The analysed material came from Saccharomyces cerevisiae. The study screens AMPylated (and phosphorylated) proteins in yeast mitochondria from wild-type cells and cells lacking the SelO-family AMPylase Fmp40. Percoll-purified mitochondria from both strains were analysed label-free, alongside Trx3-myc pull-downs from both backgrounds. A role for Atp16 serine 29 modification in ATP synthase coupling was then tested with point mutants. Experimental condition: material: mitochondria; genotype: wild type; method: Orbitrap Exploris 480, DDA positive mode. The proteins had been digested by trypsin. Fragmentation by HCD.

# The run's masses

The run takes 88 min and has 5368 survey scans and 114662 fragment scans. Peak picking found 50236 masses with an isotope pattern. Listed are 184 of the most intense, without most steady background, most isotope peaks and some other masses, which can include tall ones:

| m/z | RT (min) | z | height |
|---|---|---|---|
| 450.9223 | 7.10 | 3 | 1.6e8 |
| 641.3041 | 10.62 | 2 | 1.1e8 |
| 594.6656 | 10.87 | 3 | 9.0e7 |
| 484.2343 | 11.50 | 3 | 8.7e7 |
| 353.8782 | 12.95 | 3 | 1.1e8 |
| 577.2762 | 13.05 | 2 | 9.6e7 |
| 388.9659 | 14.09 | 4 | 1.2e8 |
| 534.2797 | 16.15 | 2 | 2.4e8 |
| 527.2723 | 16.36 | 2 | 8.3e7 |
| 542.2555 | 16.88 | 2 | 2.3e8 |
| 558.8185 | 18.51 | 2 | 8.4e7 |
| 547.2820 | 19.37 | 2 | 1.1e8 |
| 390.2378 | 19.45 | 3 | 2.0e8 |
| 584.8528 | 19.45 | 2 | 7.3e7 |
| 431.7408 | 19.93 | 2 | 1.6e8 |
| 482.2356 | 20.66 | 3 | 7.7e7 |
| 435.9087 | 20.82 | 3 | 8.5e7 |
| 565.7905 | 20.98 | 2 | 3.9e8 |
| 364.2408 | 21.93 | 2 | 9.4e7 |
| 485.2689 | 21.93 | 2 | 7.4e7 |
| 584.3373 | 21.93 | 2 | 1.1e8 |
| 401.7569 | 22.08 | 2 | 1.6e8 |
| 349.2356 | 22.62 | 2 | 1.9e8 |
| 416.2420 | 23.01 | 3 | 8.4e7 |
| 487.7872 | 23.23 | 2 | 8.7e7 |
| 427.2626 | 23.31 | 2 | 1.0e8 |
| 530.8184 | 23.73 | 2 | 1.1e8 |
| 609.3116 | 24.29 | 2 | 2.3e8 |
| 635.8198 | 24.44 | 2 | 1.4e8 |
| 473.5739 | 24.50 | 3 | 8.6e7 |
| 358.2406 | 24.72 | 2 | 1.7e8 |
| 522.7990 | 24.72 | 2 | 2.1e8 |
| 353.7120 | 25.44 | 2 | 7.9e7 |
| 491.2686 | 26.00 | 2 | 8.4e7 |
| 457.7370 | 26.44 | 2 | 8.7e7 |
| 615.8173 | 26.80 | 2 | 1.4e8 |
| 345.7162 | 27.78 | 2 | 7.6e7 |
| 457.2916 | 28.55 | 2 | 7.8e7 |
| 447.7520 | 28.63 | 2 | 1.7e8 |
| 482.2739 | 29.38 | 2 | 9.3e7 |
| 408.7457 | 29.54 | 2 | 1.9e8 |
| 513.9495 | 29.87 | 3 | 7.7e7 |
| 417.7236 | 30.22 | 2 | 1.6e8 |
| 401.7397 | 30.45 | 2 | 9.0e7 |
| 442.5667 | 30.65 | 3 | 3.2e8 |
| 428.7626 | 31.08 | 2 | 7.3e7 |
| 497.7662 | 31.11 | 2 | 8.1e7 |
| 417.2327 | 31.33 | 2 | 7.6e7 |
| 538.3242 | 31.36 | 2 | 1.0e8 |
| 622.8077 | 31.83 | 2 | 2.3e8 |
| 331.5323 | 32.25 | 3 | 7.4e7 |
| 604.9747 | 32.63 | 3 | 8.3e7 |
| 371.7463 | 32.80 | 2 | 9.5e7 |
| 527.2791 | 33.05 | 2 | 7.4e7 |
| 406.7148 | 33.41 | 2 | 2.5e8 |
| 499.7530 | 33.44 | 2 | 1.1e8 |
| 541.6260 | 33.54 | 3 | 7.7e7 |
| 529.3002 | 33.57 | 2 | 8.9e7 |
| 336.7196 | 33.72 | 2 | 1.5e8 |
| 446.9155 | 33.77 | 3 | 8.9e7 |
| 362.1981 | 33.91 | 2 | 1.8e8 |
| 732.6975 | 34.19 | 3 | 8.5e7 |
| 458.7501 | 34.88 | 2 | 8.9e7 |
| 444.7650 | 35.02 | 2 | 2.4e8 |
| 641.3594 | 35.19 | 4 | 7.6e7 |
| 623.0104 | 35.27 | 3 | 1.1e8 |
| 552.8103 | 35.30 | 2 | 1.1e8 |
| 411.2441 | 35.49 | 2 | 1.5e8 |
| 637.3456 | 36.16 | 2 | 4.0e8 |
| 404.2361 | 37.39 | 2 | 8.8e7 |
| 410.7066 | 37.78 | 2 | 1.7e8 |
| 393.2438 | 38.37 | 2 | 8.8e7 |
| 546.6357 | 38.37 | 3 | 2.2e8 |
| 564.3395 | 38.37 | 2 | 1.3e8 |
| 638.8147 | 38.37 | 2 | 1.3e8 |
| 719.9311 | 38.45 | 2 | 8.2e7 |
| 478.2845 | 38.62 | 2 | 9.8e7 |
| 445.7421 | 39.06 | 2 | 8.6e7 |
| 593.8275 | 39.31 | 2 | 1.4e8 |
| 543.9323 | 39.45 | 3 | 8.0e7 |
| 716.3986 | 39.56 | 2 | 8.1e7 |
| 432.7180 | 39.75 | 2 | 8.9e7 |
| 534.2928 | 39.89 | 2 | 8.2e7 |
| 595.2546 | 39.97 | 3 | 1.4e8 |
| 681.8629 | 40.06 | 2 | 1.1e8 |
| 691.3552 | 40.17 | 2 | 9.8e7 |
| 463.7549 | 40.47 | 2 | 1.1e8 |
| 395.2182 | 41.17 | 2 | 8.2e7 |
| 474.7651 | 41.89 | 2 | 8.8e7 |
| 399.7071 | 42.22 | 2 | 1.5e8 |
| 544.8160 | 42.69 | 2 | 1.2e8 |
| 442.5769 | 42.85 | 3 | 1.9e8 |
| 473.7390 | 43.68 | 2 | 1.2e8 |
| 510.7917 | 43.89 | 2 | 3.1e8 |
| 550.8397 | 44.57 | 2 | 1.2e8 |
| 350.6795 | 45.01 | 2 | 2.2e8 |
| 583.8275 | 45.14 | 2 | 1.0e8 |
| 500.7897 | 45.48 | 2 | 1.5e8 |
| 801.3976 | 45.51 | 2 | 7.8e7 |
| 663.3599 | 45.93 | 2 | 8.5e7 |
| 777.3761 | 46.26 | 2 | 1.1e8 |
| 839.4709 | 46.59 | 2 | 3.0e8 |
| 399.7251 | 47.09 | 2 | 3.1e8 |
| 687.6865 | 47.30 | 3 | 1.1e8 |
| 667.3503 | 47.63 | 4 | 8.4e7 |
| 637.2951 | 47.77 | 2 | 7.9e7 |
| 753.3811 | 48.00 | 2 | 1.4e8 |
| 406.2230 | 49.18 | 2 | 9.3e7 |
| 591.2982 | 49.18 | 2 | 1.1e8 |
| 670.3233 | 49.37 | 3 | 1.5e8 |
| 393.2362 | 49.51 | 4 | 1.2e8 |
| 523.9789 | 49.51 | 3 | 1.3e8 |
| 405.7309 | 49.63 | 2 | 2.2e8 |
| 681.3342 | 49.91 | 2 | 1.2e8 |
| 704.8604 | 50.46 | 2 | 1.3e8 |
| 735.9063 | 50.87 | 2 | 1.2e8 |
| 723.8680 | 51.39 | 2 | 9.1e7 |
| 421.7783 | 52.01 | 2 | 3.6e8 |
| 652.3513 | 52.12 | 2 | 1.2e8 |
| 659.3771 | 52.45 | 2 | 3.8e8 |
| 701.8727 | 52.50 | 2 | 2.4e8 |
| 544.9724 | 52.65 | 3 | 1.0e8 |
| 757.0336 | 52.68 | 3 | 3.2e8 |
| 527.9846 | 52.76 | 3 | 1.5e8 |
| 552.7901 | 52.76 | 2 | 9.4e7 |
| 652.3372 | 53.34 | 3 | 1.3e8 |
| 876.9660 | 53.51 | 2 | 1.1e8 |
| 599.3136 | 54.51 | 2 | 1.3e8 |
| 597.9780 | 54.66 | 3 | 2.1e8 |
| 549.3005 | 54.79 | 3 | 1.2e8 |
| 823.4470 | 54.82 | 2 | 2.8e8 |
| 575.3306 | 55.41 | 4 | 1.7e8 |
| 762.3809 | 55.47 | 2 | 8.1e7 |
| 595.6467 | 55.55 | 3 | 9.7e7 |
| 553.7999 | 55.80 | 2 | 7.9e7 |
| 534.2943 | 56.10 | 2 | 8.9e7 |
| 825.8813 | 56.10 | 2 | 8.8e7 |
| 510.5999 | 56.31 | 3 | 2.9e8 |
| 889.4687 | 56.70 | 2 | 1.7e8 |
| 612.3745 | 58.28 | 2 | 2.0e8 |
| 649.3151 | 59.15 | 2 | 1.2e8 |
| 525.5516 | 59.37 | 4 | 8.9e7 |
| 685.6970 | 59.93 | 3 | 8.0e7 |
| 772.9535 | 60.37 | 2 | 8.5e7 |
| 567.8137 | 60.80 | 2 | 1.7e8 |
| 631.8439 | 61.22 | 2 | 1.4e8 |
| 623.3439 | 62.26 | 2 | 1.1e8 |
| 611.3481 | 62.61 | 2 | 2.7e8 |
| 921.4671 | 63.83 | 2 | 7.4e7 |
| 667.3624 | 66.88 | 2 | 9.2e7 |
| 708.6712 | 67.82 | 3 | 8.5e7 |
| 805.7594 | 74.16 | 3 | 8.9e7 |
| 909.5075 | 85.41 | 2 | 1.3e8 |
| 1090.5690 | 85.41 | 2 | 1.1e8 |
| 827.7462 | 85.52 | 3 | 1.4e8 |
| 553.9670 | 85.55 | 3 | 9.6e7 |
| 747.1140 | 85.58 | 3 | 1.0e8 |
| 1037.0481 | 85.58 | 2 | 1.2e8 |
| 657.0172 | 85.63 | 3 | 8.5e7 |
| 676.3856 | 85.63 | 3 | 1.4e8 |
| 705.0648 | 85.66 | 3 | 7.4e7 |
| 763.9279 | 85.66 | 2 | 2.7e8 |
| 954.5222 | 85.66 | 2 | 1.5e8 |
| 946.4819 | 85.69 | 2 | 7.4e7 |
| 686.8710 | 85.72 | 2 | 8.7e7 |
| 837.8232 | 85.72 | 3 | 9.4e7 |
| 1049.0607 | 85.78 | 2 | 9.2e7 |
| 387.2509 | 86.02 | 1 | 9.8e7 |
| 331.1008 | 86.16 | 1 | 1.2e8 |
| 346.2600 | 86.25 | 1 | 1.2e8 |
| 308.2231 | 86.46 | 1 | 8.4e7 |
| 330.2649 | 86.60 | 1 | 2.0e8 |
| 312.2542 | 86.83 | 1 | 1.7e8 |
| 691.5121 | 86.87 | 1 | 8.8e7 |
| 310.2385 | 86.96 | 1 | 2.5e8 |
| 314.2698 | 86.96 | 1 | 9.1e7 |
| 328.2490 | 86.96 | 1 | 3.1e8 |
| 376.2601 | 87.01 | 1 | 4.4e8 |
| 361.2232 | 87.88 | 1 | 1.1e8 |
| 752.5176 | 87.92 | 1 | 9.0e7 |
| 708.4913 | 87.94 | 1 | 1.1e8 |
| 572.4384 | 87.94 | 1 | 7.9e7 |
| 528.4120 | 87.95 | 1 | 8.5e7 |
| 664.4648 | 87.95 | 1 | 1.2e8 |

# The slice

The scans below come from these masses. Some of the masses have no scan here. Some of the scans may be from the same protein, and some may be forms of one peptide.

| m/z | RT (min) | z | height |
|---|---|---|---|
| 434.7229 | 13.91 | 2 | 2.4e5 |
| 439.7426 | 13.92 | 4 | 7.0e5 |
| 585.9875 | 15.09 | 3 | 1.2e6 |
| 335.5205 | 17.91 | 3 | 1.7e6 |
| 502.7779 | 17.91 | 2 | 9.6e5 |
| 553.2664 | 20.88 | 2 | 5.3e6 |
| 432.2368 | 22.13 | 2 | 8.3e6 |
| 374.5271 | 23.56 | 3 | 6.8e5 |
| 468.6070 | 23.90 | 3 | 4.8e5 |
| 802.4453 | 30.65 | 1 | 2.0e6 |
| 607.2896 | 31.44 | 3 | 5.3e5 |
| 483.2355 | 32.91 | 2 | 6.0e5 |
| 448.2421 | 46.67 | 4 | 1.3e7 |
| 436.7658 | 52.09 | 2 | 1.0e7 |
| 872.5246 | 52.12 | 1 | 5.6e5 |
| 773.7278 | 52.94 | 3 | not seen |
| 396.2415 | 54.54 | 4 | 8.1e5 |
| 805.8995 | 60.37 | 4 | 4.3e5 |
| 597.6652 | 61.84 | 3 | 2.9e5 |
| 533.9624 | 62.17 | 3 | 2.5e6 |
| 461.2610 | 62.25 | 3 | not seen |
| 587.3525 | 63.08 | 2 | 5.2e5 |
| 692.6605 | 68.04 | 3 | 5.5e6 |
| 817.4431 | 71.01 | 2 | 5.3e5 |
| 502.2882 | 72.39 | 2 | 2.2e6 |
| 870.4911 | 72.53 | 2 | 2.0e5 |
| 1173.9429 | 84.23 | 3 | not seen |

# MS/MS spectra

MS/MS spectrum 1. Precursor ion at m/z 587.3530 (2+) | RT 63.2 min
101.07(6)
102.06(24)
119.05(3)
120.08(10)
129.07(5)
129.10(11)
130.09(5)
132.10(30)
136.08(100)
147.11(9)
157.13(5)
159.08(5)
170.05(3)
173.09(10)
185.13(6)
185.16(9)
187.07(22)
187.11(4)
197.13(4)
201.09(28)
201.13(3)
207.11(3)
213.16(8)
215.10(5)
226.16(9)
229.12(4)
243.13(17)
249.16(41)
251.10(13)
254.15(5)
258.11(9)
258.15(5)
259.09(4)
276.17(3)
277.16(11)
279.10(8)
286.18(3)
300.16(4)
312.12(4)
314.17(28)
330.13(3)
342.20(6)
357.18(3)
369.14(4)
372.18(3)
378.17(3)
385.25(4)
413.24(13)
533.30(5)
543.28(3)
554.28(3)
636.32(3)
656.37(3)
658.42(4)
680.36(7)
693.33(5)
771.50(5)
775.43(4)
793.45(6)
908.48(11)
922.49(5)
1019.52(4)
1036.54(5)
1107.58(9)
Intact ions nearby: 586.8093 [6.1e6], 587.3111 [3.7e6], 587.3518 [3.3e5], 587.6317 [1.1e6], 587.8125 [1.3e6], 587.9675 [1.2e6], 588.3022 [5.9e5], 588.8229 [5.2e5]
Call: IAAM(ox)IDILGIK
Confidence: good, 90%
Explained peaks: 129.10 (y1-H2O) | 147.11 (y1) | 185.13 (b2) | 771.50 (y7) | 157.13 (a2) | 130.09 (y1-NH3) | 658.42 (y6)

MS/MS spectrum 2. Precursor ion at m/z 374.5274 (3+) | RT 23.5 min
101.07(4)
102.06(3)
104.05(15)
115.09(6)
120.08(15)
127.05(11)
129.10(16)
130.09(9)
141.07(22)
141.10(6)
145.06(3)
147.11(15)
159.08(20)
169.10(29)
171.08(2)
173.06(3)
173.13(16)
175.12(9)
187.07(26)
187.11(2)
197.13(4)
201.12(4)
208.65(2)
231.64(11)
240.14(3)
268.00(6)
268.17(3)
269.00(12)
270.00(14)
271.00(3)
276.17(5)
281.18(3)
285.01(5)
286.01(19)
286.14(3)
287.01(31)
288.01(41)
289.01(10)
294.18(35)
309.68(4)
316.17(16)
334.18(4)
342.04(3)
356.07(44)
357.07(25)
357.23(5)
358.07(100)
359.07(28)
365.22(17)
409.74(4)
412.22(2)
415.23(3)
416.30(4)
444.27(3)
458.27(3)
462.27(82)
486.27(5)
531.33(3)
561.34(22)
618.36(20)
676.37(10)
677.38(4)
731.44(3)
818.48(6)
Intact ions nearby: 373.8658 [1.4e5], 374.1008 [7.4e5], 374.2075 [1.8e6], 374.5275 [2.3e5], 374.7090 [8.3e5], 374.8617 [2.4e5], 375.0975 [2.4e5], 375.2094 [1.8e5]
Call: GDMSISDLKR
Confidence: good, 90%
Explained peaks: 618.36 (y5) | 104.05 (immonium M) | 175.12 (y1) | 818.48 (y7) | 416.30 (y3) | 309.68 (y5²⁺) | 409.74 (y7²⁺) | 145.06 (a2) | 531.33 (y4) | 731.44 (y6) | 173.06 (b2) | 208.65 (y3²⁺)
Probably co-isolated: ADVPAFK/2 at m/z 374.21, with 147.11 (y1) | 187.07 (b2) | 286.14 (b3) | 294.18 (y2) | 365.22 (y3) | 462.27 (y4) | 561.34 (y5) | 676.37 (y6)

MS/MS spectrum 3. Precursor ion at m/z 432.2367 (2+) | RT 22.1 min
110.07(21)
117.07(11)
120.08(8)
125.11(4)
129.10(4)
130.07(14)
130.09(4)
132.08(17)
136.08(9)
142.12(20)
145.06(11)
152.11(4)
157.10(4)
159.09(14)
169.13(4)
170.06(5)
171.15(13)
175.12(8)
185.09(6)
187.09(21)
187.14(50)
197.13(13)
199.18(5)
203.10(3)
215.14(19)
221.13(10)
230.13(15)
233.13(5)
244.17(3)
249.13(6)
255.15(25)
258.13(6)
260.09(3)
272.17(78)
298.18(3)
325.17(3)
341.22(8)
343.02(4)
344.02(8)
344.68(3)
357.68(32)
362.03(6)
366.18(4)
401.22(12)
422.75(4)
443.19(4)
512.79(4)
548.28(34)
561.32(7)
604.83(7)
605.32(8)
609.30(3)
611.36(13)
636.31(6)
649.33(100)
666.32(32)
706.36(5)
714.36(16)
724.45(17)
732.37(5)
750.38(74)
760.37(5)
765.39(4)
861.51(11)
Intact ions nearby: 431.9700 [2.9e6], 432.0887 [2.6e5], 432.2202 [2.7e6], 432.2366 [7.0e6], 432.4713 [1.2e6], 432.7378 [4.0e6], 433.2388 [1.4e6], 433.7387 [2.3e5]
Call: ITTFEPR
Confidence: firm, 99%
Explained peaks: 649.33 (y5) | 272.17 (y2) | 750.38 (y6) | 187.14 (a2) | 548.28 (y4) | 255.15 (y2-NH3) | 215.14 (b2) | 197.13 (b2-H2O) | 401.22 (y3) | 221.13 (int TF-CO) | 120.08 (immonium F) | 175.12 (y1) | 249.13 (int TF) | 185.09 (int TT-H2O) | 732.37 (y6-H2O) | 325.17 (y5²⁺) | 203.10 (int TT) | 298.18 (b3-H2O)

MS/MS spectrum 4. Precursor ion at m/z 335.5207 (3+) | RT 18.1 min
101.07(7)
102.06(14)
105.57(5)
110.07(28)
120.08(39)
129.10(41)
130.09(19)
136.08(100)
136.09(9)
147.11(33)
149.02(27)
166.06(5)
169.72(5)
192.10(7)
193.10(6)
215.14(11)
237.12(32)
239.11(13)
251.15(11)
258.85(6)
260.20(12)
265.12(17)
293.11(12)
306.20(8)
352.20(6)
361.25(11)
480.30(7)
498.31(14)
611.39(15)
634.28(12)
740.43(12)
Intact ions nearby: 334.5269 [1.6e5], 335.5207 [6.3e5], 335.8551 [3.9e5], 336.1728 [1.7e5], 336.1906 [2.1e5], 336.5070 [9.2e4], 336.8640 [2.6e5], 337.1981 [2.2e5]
Call: TYEIHTLK
Confidence: firm, 99%
Explained peaks: 136.08 (immonium Y) | 129.10 (y1-H2O) | 147.11 (y1) | 237.12 (a2) | 110.07 (immonium H) | 130.09 (y1-NH3) | 265.12 (b2) | 611.39 (y5) | 102.06 (immonium E) | 498.31 (y4) | 239.11 (int HT) | 740.43 (y6) | 293.11 (int YE) | 260.20 (y2) | 361.25 (y3) | 215.14 (int TL) | 251.15 (int IH) | 306.20 (y5²⁺) | 480.30 (y4-H2O)

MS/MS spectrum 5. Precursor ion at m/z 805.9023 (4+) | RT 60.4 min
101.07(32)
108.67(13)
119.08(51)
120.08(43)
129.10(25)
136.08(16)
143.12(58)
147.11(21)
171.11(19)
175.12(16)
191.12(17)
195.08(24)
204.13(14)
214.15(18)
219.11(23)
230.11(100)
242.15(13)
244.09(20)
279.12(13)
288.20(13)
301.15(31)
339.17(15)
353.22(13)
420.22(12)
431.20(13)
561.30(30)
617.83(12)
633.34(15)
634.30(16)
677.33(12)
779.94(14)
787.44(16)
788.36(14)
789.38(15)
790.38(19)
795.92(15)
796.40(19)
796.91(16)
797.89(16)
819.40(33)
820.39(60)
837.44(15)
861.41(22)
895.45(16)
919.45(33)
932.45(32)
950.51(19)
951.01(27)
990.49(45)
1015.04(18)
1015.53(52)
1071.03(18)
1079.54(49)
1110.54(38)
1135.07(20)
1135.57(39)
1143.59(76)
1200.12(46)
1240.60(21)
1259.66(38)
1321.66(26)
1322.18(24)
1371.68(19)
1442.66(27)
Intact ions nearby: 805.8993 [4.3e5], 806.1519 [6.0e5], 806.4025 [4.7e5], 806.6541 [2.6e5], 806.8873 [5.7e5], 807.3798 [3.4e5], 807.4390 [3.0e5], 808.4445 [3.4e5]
Call: TQAFMDQLQEENNIRPIFIAANDEREK
Confidence: good, 90%
Explained peaks: 230.11 (b2) | 1143.59 (y19²⁺) | 1079.54 (y18²⁺) | 1200.12 (y20²⁺) | 120.08 (immonium F) | 1135.57 (y19-NH3²⁺ isotope) | 932.45 (y8) | 101.07 (immonium Q) | 301.15 (b3) | 561.30 (y4) | 951.01 (y16²⁺ isotope) | 1321.66 (y22²⁺) | 129.10 (y1-H2O) | 861.41 (y7) | 147.11 (y1) | 1135.07 (y19-NH3²⁺) | 950.51 (y16²⁺) | 1071.03 (y18-NH3²⁺) | 1015.04 (y17²⁺) | 431.20 (y7²⁺)

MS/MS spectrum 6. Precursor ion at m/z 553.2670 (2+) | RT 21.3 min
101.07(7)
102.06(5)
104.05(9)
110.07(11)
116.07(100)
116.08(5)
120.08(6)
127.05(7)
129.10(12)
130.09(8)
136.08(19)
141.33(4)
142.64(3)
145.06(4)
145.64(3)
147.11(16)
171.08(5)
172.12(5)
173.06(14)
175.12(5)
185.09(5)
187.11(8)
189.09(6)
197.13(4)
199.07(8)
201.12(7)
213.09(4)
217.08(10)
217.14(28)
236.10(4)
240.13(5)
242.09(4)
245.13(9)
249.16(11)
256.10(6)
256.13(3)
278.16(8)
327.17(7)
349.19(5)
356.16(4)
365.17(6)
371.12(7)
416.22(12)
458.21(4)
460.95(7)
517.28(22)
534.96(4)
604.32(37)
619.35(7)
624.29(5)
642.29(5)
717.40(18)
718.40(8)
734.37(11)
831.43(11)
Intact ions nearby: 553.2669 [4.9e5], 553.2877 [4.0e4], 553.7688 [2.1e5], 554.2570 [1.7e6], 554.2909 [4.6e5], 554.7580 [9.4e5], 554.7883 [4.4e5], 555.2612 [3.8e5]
Call: GDTDISPAAMK
Confidence: firm, 99%
Explained peaks: 604.32 (y6) | 517.28 (y5) | 717.40 (y7) | 147.11 (y1) | 173.06 (b2) | 129.10 (y1-H2O) | 104.05 (immonium M) | 130.09 (y1-NH3) | 278.16 (y2) | 327.17 (int SPAA) | 371.12 (b4-H2O) | 256.10 (b3-H2O) | 349.19 (y3) | 145.06 (a2) | 256.13 (int SPA)

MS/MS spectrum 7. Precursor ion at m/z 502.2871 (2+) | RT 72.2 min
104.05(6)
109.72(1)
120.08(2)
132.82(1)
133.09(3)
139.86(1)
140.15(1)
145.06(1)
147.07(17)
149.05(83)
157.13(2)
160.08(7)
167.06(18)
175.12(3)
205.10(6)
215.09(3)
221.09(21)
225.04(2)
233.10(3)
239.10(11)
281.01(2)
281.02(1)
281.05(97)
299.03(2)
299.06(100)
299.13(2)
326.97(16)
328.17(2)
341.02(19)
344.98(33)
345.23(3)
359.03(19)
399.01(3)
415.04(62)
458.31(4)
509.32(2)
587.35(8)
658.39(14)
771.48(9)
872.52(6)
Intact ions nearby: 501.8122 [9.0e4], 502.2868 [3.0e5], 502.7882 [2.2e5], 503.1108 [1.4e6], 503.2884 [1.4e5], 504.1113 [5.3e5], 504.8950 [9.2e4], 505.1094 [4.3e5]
Call: MTLAELLGR
Confidence: good, 90%
Explained peaks: 658.39 (y6) | 771.48 (y7) | 587.35 (y5) | 872.52 (y8) | 205.10 (a2) | 104.05 (immonium M) | 458.31 (y4) | 233.10 (b2) | 215.09 (b2-H2O) | 345.23 (y3) | 175.12 (y1) | 328.17 (b3-H2O)

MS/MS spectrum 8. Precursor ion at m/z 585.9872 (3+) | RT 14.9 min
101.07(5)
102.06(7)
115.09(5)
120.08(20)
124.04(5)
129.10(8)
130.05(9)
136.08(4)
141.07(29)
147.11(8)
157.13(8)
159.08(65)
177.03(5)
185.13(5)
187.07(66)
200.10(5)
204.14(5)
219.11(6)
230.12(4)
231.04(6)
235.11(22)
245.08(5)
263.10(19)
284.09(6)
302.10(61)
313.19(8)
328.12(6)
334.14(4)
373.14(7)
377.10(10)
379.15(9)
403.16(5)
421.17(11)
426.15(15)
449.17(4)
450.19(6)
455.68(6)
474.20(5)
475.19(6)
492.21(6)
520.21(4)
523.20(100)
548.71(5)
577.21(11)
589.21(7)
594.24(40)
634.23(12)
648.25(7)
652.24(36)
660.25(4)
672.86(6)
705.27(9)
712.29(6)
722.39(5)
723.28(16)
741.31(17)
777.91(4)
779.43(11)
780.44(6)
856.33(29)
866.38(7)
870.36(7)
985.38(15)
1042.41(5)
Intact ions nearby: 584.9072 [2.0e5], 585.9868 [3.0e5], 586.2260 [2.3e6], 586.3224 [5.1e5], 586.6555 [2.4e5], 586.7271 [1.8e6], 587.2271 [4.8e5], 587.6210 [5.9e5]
Call: IAQVANN(deam)HKPLTYTGK
Confidence: speculative, 25%
Other possibilities: IAQVAN(deam)NHKPLTYTGK, speculative, 25%
Explained peaks, assuming the first: 779.43 (y7) | 147.11 (y1) | 157.13 (a2) | 313.19 (b3) | 129.10 (y1-H2O) | 672.86 (y12²⁺) | 722.39 (y13²⁺) | 101.07 (immonium Q) | 204.14 (y2) | 185.13 (b2) | 777.91 (y14-NH3²⁺) | 136.08 (immonium Y)

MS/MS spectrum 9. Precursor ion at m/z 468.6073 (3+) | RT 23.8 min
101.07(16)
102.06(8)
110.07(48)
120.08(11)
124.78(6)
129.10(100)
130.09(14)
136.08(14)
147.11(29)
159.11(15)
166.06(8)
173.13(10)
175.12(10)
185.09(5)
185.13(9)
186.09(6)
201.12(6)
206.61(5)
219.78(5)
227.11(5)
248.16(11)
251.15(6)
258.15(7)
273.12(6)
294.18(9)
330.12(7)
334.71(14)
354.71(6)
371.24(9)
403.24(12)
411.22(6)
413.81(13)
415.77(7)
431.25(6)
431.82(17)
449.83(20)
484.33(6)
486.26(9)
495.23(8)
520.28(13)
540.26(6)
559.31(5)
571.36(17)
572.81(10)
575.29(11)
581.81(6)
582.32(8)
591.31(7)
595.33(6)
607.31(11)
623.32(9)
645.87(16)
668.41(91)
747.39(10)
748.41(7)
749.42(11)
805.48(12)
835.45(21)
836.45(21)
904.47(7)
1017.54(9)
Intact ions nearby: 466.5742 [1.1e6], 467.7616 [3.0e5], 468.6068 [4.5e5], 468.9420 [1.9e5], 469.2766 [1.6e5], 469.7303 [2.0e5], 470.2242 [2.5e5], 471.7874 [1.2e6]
Call: IKEDIHPSLPVR
Confidence: firm, 99%
Explained peaks: 668.41 (y6) | 110.07 (immonium H) | 571.36 (y5) | 645.87 (y11²⁺) | 334.71 (y6²⁺) | 805.48 (y7) | 403.24 (y7²⁺) | 175.12 (y1) | 572.81 (y10-H2O²⁺) | 371.24 (y3) | 486.26 (b4) | 102.06 (immonium E) | 582.32 (b5-NH3) | 484.33 (y4) | 581.81 (y10²⁺)

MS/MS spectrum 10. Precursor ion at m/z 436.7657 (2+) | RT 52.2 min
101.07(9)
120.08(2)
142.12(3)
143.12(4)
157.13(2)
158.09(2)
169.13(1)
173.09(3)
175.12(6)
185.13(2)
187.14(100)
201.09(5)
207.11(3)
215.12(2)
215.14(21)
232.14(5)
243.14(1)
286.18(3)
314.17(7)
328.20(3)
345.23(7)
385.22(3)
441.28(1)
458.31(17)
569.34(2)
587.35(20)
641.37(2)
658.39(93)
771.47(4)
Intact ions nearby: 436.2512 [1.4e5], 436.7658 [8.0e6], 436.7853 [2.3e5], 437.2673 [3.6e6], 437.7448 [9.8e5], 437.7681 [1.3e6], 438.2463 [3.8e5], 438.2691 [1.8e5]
Relative to scan 7, the neutral mass is about 131.04 Da lighter. The peaks in common include scan 7's y1, y3, y4, y5, y6 and y7.
Call: TLAELLGR
Confidence: firm, 99%
Explained peaks: 187.14 (a2) | 658.39 (y6) | 215.14 (b2) | 587.35 (y5) | 458.31 (y4) | 314.17 (int LAE) | 345.23 (y3) | 175.12 (y1) | 232.14 (y2) | 201.09 (int AE) | 771.47 (y7) | 328.20 (y3-NH3) | 173.09 (int AE-CO) | 286.18 (b3) | 569.34 (y5-H2O) | 157.13 (int LA-CO) | 158.09 (y1-NH3) | 641.37 (y6-NH3) | 215.12 (y2-NH3) | 185.13 (int LA) | 243.14 (int EL) | 441.28 (y4-NH3)

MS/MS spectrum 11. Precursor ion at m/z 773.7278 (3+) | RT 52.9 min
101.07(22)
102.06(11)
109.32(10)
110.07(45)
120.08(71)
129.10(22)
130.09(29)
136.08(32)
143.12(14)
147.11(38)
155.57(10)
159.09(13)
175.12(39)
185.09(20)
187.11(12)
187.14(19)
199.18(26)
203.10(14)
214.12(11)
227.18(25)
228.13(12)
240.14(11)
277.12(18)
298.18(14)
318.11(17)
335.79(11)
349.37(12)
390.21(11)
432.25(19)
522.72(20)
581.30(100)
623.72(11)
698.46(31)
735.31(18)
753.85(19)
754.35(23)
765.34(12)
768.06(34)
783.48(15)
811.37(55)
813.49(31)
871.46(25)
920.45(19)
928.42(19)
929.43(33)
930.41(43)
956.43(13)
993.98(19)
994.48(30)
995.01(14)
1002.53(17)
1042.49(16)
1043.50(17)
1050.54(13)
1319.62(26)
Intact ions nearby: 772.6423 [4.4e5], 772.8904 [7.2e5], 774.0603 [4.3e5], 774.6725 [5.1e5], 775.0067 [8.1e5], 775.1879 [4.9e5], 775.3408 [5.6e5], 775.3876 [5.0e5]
Call: TTLFDGEEGRREDDLLPSLR
Confidence: good, 90%
Explained peaks: 120.08 (immonium F) | 811.37 (b14²⁺) | 175.12 (y1) | 768.06 (prec-NH3³⁺) | 813.49 (y7) | 698.46 (y6) | 994.48 (y17-NH3²⁺ isotope) | 871.46 (y15²⁺) | 754.35 (b13²⁺ isotope) | 185.09 (b2-H2O) | 993.98 (y17-NH3²⁺) | 920.45 (y16-NH3²⁺) | 753.85 (b13²⁺) | 298.18 (b3-H2O) | 203.10 (b2) | 1050.54 (y18-NH3²⁺) | 228.13 (y4-NH3²⁺) | 102.06 (immonium E)

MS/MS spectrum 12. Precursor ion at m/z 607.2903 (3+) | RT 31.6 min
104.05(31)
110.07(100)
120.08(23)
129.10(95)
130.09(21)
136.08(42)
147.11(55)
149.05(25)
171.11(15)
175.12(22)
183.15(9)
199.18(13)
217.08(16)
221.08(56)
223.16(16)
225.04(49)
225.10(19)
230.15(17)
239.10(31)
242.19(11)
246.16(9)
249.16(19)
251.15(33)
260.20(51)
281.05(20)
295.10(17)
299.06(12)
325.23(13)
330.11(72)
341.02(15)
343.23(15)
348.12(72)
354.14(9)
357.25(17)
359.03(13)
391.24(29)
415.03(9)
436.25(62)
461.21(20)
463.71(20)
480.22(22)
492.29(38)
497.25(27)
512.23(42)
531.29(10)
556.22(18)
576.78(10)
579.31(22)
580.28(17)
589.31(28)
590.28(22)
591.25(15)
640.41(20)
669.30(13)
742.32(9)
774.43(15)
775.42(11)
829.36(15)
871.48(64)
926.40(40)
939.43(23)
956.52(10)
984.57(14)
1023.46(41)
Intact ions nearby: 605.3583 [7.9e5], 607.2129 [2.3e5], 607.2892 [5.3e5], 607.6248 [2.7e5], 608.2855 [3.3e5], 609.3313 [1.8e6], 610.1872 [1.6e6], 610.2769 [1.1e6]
Call: HSAMELKPPSMASYDR
Confidence: firm, 99%
Explained peaks: 110.07 (immonium H) | 136.08 (immonium Y) | 512.23 (y9²⁺) | 1023.46 (y9) | 926.40 (y8) | 104.05 (immonium M) | 175.12 (y1) | 463.71 (y8²⁺) | 225.10 (b2) | 556.22 (b5) | 669.30 (b6) | 742.32 (y6)

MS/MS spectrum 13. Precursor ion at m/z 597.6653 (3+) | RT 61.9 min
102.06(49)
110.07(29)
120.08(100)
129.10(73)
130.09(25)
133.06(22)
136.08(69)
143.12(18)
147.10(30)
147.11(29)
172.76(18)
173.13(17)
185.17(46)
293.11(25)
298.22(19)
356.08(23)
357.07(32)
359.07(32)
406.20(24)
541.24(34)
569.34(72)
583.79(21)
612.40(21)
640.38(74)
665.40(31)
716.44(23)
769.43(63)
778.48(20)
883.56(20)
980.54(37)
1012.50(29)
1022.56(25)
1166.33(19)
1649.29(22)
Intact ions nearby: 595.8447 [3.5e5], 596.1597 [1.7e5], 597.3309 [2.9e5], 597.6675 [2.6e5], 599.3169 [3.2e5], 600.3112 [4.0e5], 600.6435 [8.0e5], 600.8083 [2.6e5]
Call: RLIEGAEENIYEILK via the M+1 peak
Confidence: good, 90%
Explained peaks: 640.38 (b6) | 129.10 (y1-H2O) | 569.34 (b5) | 136.08 (immonium Y) | 769.43 (b7) | 102.06 (immonium E) | 665.40 (y5) | 1012.50 (b9) | 147.11 (y1) | 130.09 (y1-NH3) | 406.20 (int IYE) | 778.48 (y6)

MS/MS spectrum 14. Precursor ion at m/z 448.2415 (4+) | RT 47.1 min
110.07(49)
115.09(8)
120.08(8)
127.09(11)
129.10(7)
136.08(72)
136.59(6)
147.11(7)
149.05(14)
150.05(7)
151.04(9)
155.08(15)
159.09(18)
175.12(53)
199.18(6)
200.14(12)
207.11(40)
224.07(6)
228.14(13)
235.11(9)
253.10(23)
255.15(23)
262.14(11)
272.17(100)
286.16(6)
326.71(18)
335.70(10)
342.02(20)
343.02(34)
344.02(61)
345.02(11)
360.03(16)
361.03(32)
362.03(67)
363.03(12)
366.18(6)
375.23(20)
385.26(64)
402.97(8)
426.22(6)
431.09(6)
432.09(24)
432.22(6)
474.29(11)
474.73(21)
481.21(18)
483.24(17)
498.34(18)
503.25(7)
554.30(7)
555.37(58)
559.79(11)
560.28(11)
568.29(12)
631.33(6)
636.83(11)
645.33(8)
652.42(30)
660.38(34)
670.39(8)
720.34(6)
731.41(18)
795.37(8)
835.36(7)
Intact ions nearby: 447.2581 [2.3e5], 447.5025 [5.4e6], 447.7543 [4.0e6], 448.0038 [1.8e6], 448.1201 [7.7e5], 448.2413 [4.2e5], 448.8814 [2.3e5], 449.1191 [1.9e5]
Call: KDDISLEELFQSLPR
Confidence: good, 90%
Explained peaks: 272.17 (y2) | 385.26 (y3) | 175.12 (y1) | 255.15 (y2-NH3) | 228.14 (y4-NH3²⁺) | 120.08 (immonium F) | 136.59 (y2²⁺)

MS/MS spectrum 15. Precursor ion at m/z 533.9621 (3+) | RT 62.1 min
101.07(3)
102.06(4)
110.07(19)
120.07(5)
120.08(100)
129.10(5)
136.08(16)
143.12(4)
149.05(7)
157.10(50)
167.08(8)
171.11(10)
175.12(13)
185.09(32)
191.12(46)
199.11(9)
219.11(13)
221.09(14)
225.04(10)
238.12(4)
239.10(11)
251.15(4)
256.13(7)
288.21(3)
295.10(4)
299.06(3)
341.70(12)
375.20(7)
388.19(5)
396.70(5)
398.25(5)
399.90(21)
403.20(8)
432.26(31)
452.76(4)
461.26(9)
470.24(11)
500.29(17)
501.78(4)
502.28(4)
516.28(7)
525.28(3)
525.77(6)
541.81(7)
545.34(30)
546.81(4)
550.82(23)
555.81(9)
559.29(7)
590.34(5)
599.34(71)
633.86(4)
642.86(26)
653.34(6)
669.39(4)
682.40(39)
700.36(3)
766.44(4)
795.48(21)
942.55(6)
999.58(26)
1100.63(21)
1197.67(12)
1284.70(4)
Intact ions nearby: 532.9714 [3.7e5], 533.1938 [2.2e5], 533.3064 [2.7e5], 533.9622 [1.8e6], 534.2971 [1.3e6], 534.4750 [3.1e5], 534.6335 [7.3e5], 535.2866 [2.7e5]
Call: FAPSPTGFLHLGSLR
Confidence: firm, 99%
Explained peaks: 120.08 (immonium F) | 599.34 (y11²⁺) | 157.10 (int PS-CO) | 191.12 (a2) | 682.40 (y6) | 185.09 (int PS) | 432.26 (y4) | 545.34 (y5) | 642.86 (y12²⁺) | 999.58 (y9) | 550.82 (y10²⁺) | 795.48 (y7) | 1100.63 (y10) | 110.07 (immonium H) | 500.29 (y9²⁺) | 219.11 (b2) | 175.12 (y1) | 341.70 (y6²⁺) | 1197.67 (y11) | 171.11 (int LG) | 199.11 (int PT) | 461.26 (y13³⁺) | 403.20 (b4) | 167.08 (int PS-H2O) | 375.20 (a4) | 256.13 (int APS) | 516.28 (int PTGFL) | 541.81 (y10-H2O²⁺) | 942.55 (y8) | 653.34 (int PTGFLH) | 590.34 (y11-H2O²⁺) | 398.25 (y7²⁺) | 251.15 (int LH) | 633.86 (y12-H2O²⁺) | 238.12 (int APS-H2O) | 1284.70 (y12) | 143.12 (int LG-CO) | 288.21 (y2)

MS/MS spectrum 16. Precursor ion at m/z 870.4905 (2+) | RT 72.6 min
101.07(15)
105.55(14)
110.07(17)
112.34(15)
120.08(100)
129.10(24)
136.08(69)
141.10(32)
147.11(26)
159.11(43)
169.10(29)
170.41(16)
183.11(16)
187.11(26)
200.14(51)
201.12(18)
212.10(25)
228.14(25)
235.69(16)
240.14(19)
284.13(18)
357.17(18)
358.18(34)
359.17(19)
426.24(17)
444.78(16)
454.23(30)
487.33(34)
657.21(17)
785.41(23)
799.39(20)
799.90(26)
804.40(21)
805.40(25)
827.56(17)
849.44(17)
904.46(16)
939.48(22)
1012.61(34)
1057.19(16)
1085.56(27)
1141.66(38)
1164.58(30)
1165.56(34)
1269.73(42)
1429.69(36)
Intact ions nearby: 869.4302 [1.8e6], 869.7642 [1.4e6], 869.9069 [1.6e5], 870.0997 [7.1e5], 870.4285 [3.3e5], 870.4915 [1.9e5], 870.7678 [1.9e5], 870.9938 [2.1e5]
Call: SVGNIQEANNLLNIIK
Confidence: firm, 99%
Explained peaks: 159.11 (a2) | 1269.73 (y11) | 1141.66 (y10) | 1012.61 (y9) | 487.33 (y4) | 358.18 (b4) | 454.23 (b5-NH3) | 169.10 (b2-H2O) | 147.11 (y1) | 187.11 (b2) | 129.10 (y1-H2O) | 799.39 (b8) | 101.07 (immonium Q)

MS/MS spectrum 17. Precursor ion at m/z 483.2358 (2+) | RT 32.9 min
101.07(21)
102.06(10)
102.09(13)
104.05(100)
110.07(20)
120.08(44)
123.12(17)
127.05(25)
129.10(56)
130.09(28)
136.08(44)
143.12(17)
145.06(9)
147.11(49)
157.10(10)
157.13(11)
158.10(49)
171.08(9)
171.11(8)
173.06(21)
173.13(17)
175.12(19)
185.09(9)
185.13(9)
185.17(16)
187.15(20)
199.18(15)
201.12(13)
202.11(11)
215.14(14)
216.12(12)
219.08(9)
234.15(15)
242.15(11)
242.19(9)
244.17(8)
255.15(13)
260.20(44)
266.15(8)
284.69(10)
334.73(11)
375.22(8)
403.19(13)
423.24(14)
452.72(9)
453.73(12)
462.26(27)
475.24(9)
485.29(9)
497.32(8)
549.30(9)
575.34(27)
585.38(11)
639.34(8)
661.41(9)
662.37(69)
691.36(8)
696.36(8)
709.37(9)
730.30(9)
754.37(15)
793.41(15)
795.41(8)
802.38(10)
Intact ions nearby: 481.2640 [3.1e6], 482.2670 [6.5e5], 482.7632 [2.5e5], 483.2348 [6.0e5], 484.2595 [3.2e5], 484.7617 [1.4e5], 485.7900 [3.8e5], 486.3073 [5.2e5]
Relative to scan 2, the neutral mass is about 156.10 Da lighter. The peaks in common include scan 2's b2. Shifted by that mass: that scan's y3 to 260.20 (y2 here), y5 to 462.26 (y4 here), y6 to 575.34 (y5 here), y7 to 662.37 (y6 here).
Call: GDMSISDLK
Confidence: firm, 99%
Explained peaks: 104.05 (immonium M) | 662.37 (y6) | 129.10 (y1-H2O) | 147.11 (y1) | 260.20 (y2) | 130.09 (y1-NH3) | 575.34 (y5) | 462.26 (y4) | 173.06 (b2) | 793.41 (y7) | 242.19 (y2-H2O) | 145.06 (a2)

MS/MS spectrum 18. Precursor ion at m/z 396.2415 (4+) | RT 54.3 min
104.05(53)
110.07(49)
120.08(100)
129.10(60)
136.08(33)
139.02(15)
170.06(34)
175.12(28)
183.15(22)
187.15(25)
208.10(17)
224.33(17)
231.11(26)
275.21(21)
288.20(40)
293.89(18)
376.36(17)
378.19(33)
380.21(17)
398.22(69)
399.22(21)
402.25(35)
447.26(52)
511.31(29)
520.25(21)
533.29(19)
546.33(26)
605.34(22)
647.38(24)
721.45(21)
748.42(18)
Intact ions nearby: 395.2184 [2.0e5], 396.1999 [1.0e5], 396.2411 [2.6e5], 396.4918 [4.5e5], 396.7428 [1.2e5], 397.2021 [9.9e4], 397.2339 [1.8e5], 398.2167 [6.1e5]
Call: FIHIPLLTTVGDKK
Confidence: firm, 99%
Explained peaks: 120.08 (immonium F) | 398.22 (b3) | 129.10 (y1-H2O) | 447.26 (y4) | 110.07 (immonium H) | 511.31 (b4) | 546.33 (y5) | 647.38 (y6) | 721.45 (b6) | 275.21 (y2) | 748.42 (y7) | 380.21 (b3-H2O)

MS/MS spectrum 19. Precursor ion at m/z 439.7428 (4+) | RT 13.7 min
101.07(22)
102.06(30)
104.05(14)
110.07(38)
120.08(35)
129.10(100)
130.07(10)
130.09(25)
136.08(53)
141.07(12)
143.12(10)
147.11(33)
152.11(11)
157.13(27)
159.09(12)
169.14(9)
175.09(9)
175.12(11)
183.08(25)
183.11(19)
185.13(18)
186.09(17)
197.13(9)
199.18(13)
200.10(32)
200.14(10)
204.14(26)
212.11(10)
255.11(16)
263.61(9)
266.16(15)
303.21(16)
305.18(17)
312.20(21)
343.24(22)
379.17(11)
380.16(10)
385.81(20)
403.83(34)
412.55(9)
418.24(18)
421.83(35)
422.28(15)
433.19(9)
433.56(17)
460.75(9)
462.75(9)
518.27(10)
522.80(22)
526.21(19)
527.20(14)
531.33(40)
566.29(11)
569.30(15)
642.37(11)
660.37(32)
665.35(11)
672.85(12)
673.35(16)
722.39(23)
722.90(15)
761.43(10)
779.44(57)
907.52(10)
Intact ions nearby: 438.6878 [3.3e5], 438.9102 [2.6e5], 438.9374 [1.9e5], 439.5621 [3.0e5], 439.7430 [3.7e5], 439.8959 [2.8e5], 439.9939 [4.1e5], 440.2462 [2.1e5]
Call: IAQVAN(deam)NHKPLTYTGK
Confidence: tentative, 55%
Other possibilities: IAQVANN(deam)HKPLTYTGK, tentative, 40%
Explained peaks, assuming the first: 129.10 (y1-H2O) | 779.44 (y7) | 136.08 (immonium Y) | 110.07 (immonium H) | 147.11 (y1) | 157.13 (a2) | 204.14 (y2) | 130.09 (y1-NH3) | 722.39 (y13²⁺) | 522.80 (y9²⁺) | 101.07 (immonium Q) | 312.20 (int PLT) | 185.13 (b2) | 305.18 (y3) | 569.30 (y5) | 672.85 (y12²⁺) | 665.35 (y6-NH3) | 907.52 (y8) | 761.43 (y7-H2O) | 518.27 (b14³⁺)

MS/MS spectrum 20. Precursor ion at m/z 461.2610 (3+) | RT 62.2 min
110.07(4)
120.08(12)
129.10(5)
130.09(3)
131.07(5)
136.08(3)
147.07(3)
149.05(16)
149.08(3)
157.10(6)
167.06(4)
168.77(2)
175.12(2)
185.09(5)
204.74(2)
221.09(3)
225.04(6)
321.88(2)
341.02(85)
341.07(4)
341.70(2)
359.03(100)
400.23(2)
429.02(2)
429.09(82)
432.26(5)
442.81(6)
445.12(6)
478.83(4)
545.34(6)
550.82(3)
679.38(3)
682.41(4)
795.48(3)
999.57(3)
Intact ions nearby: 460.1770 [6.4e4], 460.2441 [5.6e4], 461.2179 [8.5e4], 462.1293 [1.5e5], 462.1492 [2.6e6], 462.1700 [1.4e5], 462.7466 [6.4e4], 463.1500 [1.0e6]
Relative to scan 15, this peptide measures about 218.10 Da lighter. Shared peaks include that scan's y1, y4, y5, y6, y6²⁺, y7, y9 and y10²⁺. Shifted by that mass: scan 15's b4 to 185.09 (b2 here).
Call: PSPTGFLHLGSLR
Confidence: good, 90%
Explained peaks: 120.08 (immonium F) | 545.34 (y5) | 157.10 (a2) | 432.26 (y4) | 185.09 (b2) | 682.41 (y6) | 110.07 (immonium H) | 795.48 (y7) | 999.57 (y9) | 550.82 (y10²⁺) | 341.70 (y6²⁺) | 175.12 (y1)

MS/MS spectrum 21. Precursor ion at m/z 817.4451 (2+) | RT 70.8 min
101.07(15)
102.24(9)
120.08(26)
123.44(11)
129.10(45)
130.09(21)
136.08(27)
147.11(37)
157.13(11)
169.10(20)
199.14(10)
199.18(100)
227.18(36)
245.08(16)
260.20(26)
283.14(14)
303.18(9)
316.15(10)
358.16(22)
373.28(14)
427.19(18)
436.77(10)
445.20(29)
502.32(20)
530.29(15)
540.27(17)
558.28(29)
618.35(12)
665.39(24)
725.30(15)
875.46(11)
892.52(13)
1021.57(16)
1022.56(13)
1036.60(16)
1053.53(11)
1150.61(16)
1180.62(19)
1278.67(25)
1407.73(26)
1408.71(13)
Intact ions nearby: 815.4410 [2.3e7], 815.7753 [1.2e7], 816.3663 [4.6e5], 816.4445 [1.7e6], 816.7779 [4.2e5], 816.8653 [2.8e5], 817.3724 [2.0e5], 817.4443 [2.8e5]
Call: LIEGAEENIYEILK
Confidence: firm, 99%
Explained peaks: 199.18 (a2) | 129.10 (y1-H2O) | 147.11 (y1) | 227.18 (b2) | 136.08 (immonium Y) | 260.20 (y2) | 1407.73 (y12) | 1278.67 (y11) | 665.39 (y5) | 130.09 (y1-NH3) | 502.32 (y4) | 1021.57 (y8) | 1150.61 (y9) | 373.28 (y3) | 892.52 (y7)

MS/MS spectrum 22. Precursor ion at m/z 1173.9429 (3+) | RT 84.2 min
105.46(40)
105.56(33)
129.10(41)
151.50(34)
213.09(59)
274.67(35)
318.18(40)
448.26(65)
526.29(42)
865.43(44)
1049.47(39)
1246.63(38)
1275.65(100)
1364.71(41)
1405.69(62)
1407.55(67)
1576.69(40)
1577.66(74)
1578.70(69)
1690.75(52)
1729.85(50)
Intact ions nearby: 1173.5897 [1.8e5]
Call: GFLSYLSWQKPVTAPLPDIEGQTNEGQIGLMK via the M+2 peak
Confidence: tentative, 45%
Other possibilities: GFLSYLSWQ(deam)KPVTAPLPDIEGQTNEGQIGLMK via the M+1 peak, speculative, 10%
Explained peaks, assuming the first: 1275.65 (y12) | 448.26 (y4) | 1729.85 (y16) | 865.43 (y16²⁺) | 129.10 (y1-H2O) | 318.18 (b3)

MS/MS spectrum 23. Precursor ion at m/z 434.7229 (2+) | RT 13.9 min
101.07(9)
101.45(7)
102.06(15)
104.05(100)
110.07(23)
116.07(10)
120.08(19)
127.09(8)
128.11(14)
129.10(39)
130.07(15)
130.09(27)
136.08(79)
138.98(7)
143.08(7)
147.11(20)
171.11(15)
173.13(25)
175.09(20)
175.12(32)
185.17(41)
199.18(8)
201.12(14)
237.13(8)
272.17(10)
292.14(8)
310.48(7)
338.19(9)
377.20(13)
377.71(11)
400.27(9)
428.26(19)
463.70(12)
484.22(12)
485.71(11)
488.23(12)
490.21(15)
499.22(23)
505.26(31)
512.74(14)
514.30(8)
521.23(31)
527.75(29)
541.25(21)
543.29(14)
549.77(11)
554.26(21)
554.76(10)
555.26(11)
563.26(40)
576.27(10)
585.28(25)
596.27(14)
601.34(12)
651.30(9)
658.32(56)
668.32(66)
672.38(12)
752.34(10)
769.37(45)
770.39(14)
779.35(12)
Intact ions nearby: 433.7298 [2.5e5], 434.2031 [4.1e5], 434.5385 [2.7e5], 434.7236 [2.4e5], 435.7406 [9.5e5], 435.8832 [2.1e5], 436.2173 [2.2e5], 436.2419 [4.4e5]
Call: VTYQAMR
Confidence: good, 90%
Explained peaks: 104.05 (immonium M) | 136.08 (immonium Y) | 668.32 (y5) | 769.37 (y6) | 175.12 (y1) | 505.26 (y4) | 173.13 (a2) | 201.12 (b2) | 377.20 (y3) | 488.23 (y4-NH3) | 752.34 (y6-NH3) | 101.07 (immonium Q) | 651.30 (y5-NH3)

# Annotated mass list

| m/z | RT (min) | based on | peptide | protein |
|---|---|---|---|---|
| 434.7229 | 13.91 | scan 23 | VTYQAMR | MSE1 |
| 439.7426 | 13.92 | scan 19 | IAQVAN(deam)NHKPLTYTGK (site uncertain) | MRP51 |
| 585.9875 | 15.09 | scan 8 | IAQVANN(deam)HKPLTYTGK (only a guess) | MRP51, if the peptide is right |
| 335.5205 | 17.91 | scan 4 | TYEIHTLK | FZO1 |
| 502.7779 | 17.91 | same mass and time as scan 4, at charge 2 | TYEIHTLK | FZO1 |
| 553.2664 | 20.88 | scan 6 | GDTDISPAAMK | MRP51 |
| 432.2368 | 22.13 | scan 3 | ITTFEPR | MRP51 |
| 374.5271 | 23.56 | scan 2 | GDMSISDLKR | MSE1 |
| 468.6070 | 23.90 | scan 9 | IKEDIHPSLPVR | MSE1 |
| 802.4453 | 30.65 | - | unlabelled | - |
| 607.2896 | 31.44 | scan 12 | HSAMELKPPSMASYDR | MSE1 |
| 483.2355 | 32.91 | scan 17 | GDMSISDLK | MSE1 |
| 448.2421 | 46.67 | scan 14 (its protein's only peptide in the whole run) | KDDISLEELFQSLPR | JJJ2 (rests on one peptide) |
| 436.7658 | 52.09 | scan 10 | TLAELLGR | MRP51 |
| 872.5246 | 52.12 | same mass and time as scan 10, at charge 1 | TLAELLGR | MRP51 |
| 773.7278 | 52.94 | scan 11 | TTLFDGEEGRREDDLLPSLR | FZO1 |
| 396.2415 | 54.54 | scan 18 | FIHIPLLTTVGDKK | MSE1 |
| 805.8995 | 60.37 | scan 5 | TQAFMDQLQEENNIRPIFIAANDEREK | FZO1 |
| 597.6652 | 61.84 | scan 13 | RLIEGAEENIYEILK via the M+1 peak | MSE1 |
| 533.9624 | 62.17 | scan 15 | FAPSPTGFLHLGSLR | MSE1 |
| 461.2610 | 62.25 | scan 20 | PSPTGFLHLGSLR | MSE1 |
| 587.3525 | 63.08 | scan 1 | IAAM(ox)IDILGIK | MSE1 |
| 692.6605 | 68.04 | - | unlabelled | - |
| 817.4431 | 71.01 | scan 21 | LIEGAEENIYEILK | MSE1 |
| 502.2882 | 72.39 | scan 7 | MTLAELLGR | MRP51 |
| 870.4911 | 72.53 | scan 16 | SVGNIQEANNLLNIIK | MRP51 |
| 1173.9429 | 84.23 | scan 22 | GFLSYLSWQKPVTAPLPDIEGQTNEGQIGLMK via the M+2 peak (only a guess) | FZO1, if the peptide is right |

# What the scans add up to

- Scans 1, 2, 9, 12, 13, 15, 17, 18, 20, 21 and 23: 11 peptides of Glutamate--tRNA ligase, mitochondrial (MSE1, P48525). These scans cover residues 35-46, 49-63, 90-104, 152-167, 278-291, 297-306, 490-496 and 508-518 of its 536 residues.
- Scans 3, 6, 7, 10, 16 and 19: 6 peptides of Small ribosomal subunit protein bS1m (MRP51, Q02950). These scans cover residues 1-9, 12-27, 74-80, 130-140 and 327-342 of its 344 residues. Scan 8 may belong here too.
- Scans 4, 5 and 11: 3 peptides of Mitofusin FZO1 (FZO1, P38297). These scans cover residues 55-74, 106-132 and 264-271 of its 855 residues. Scan 22 may belong here too.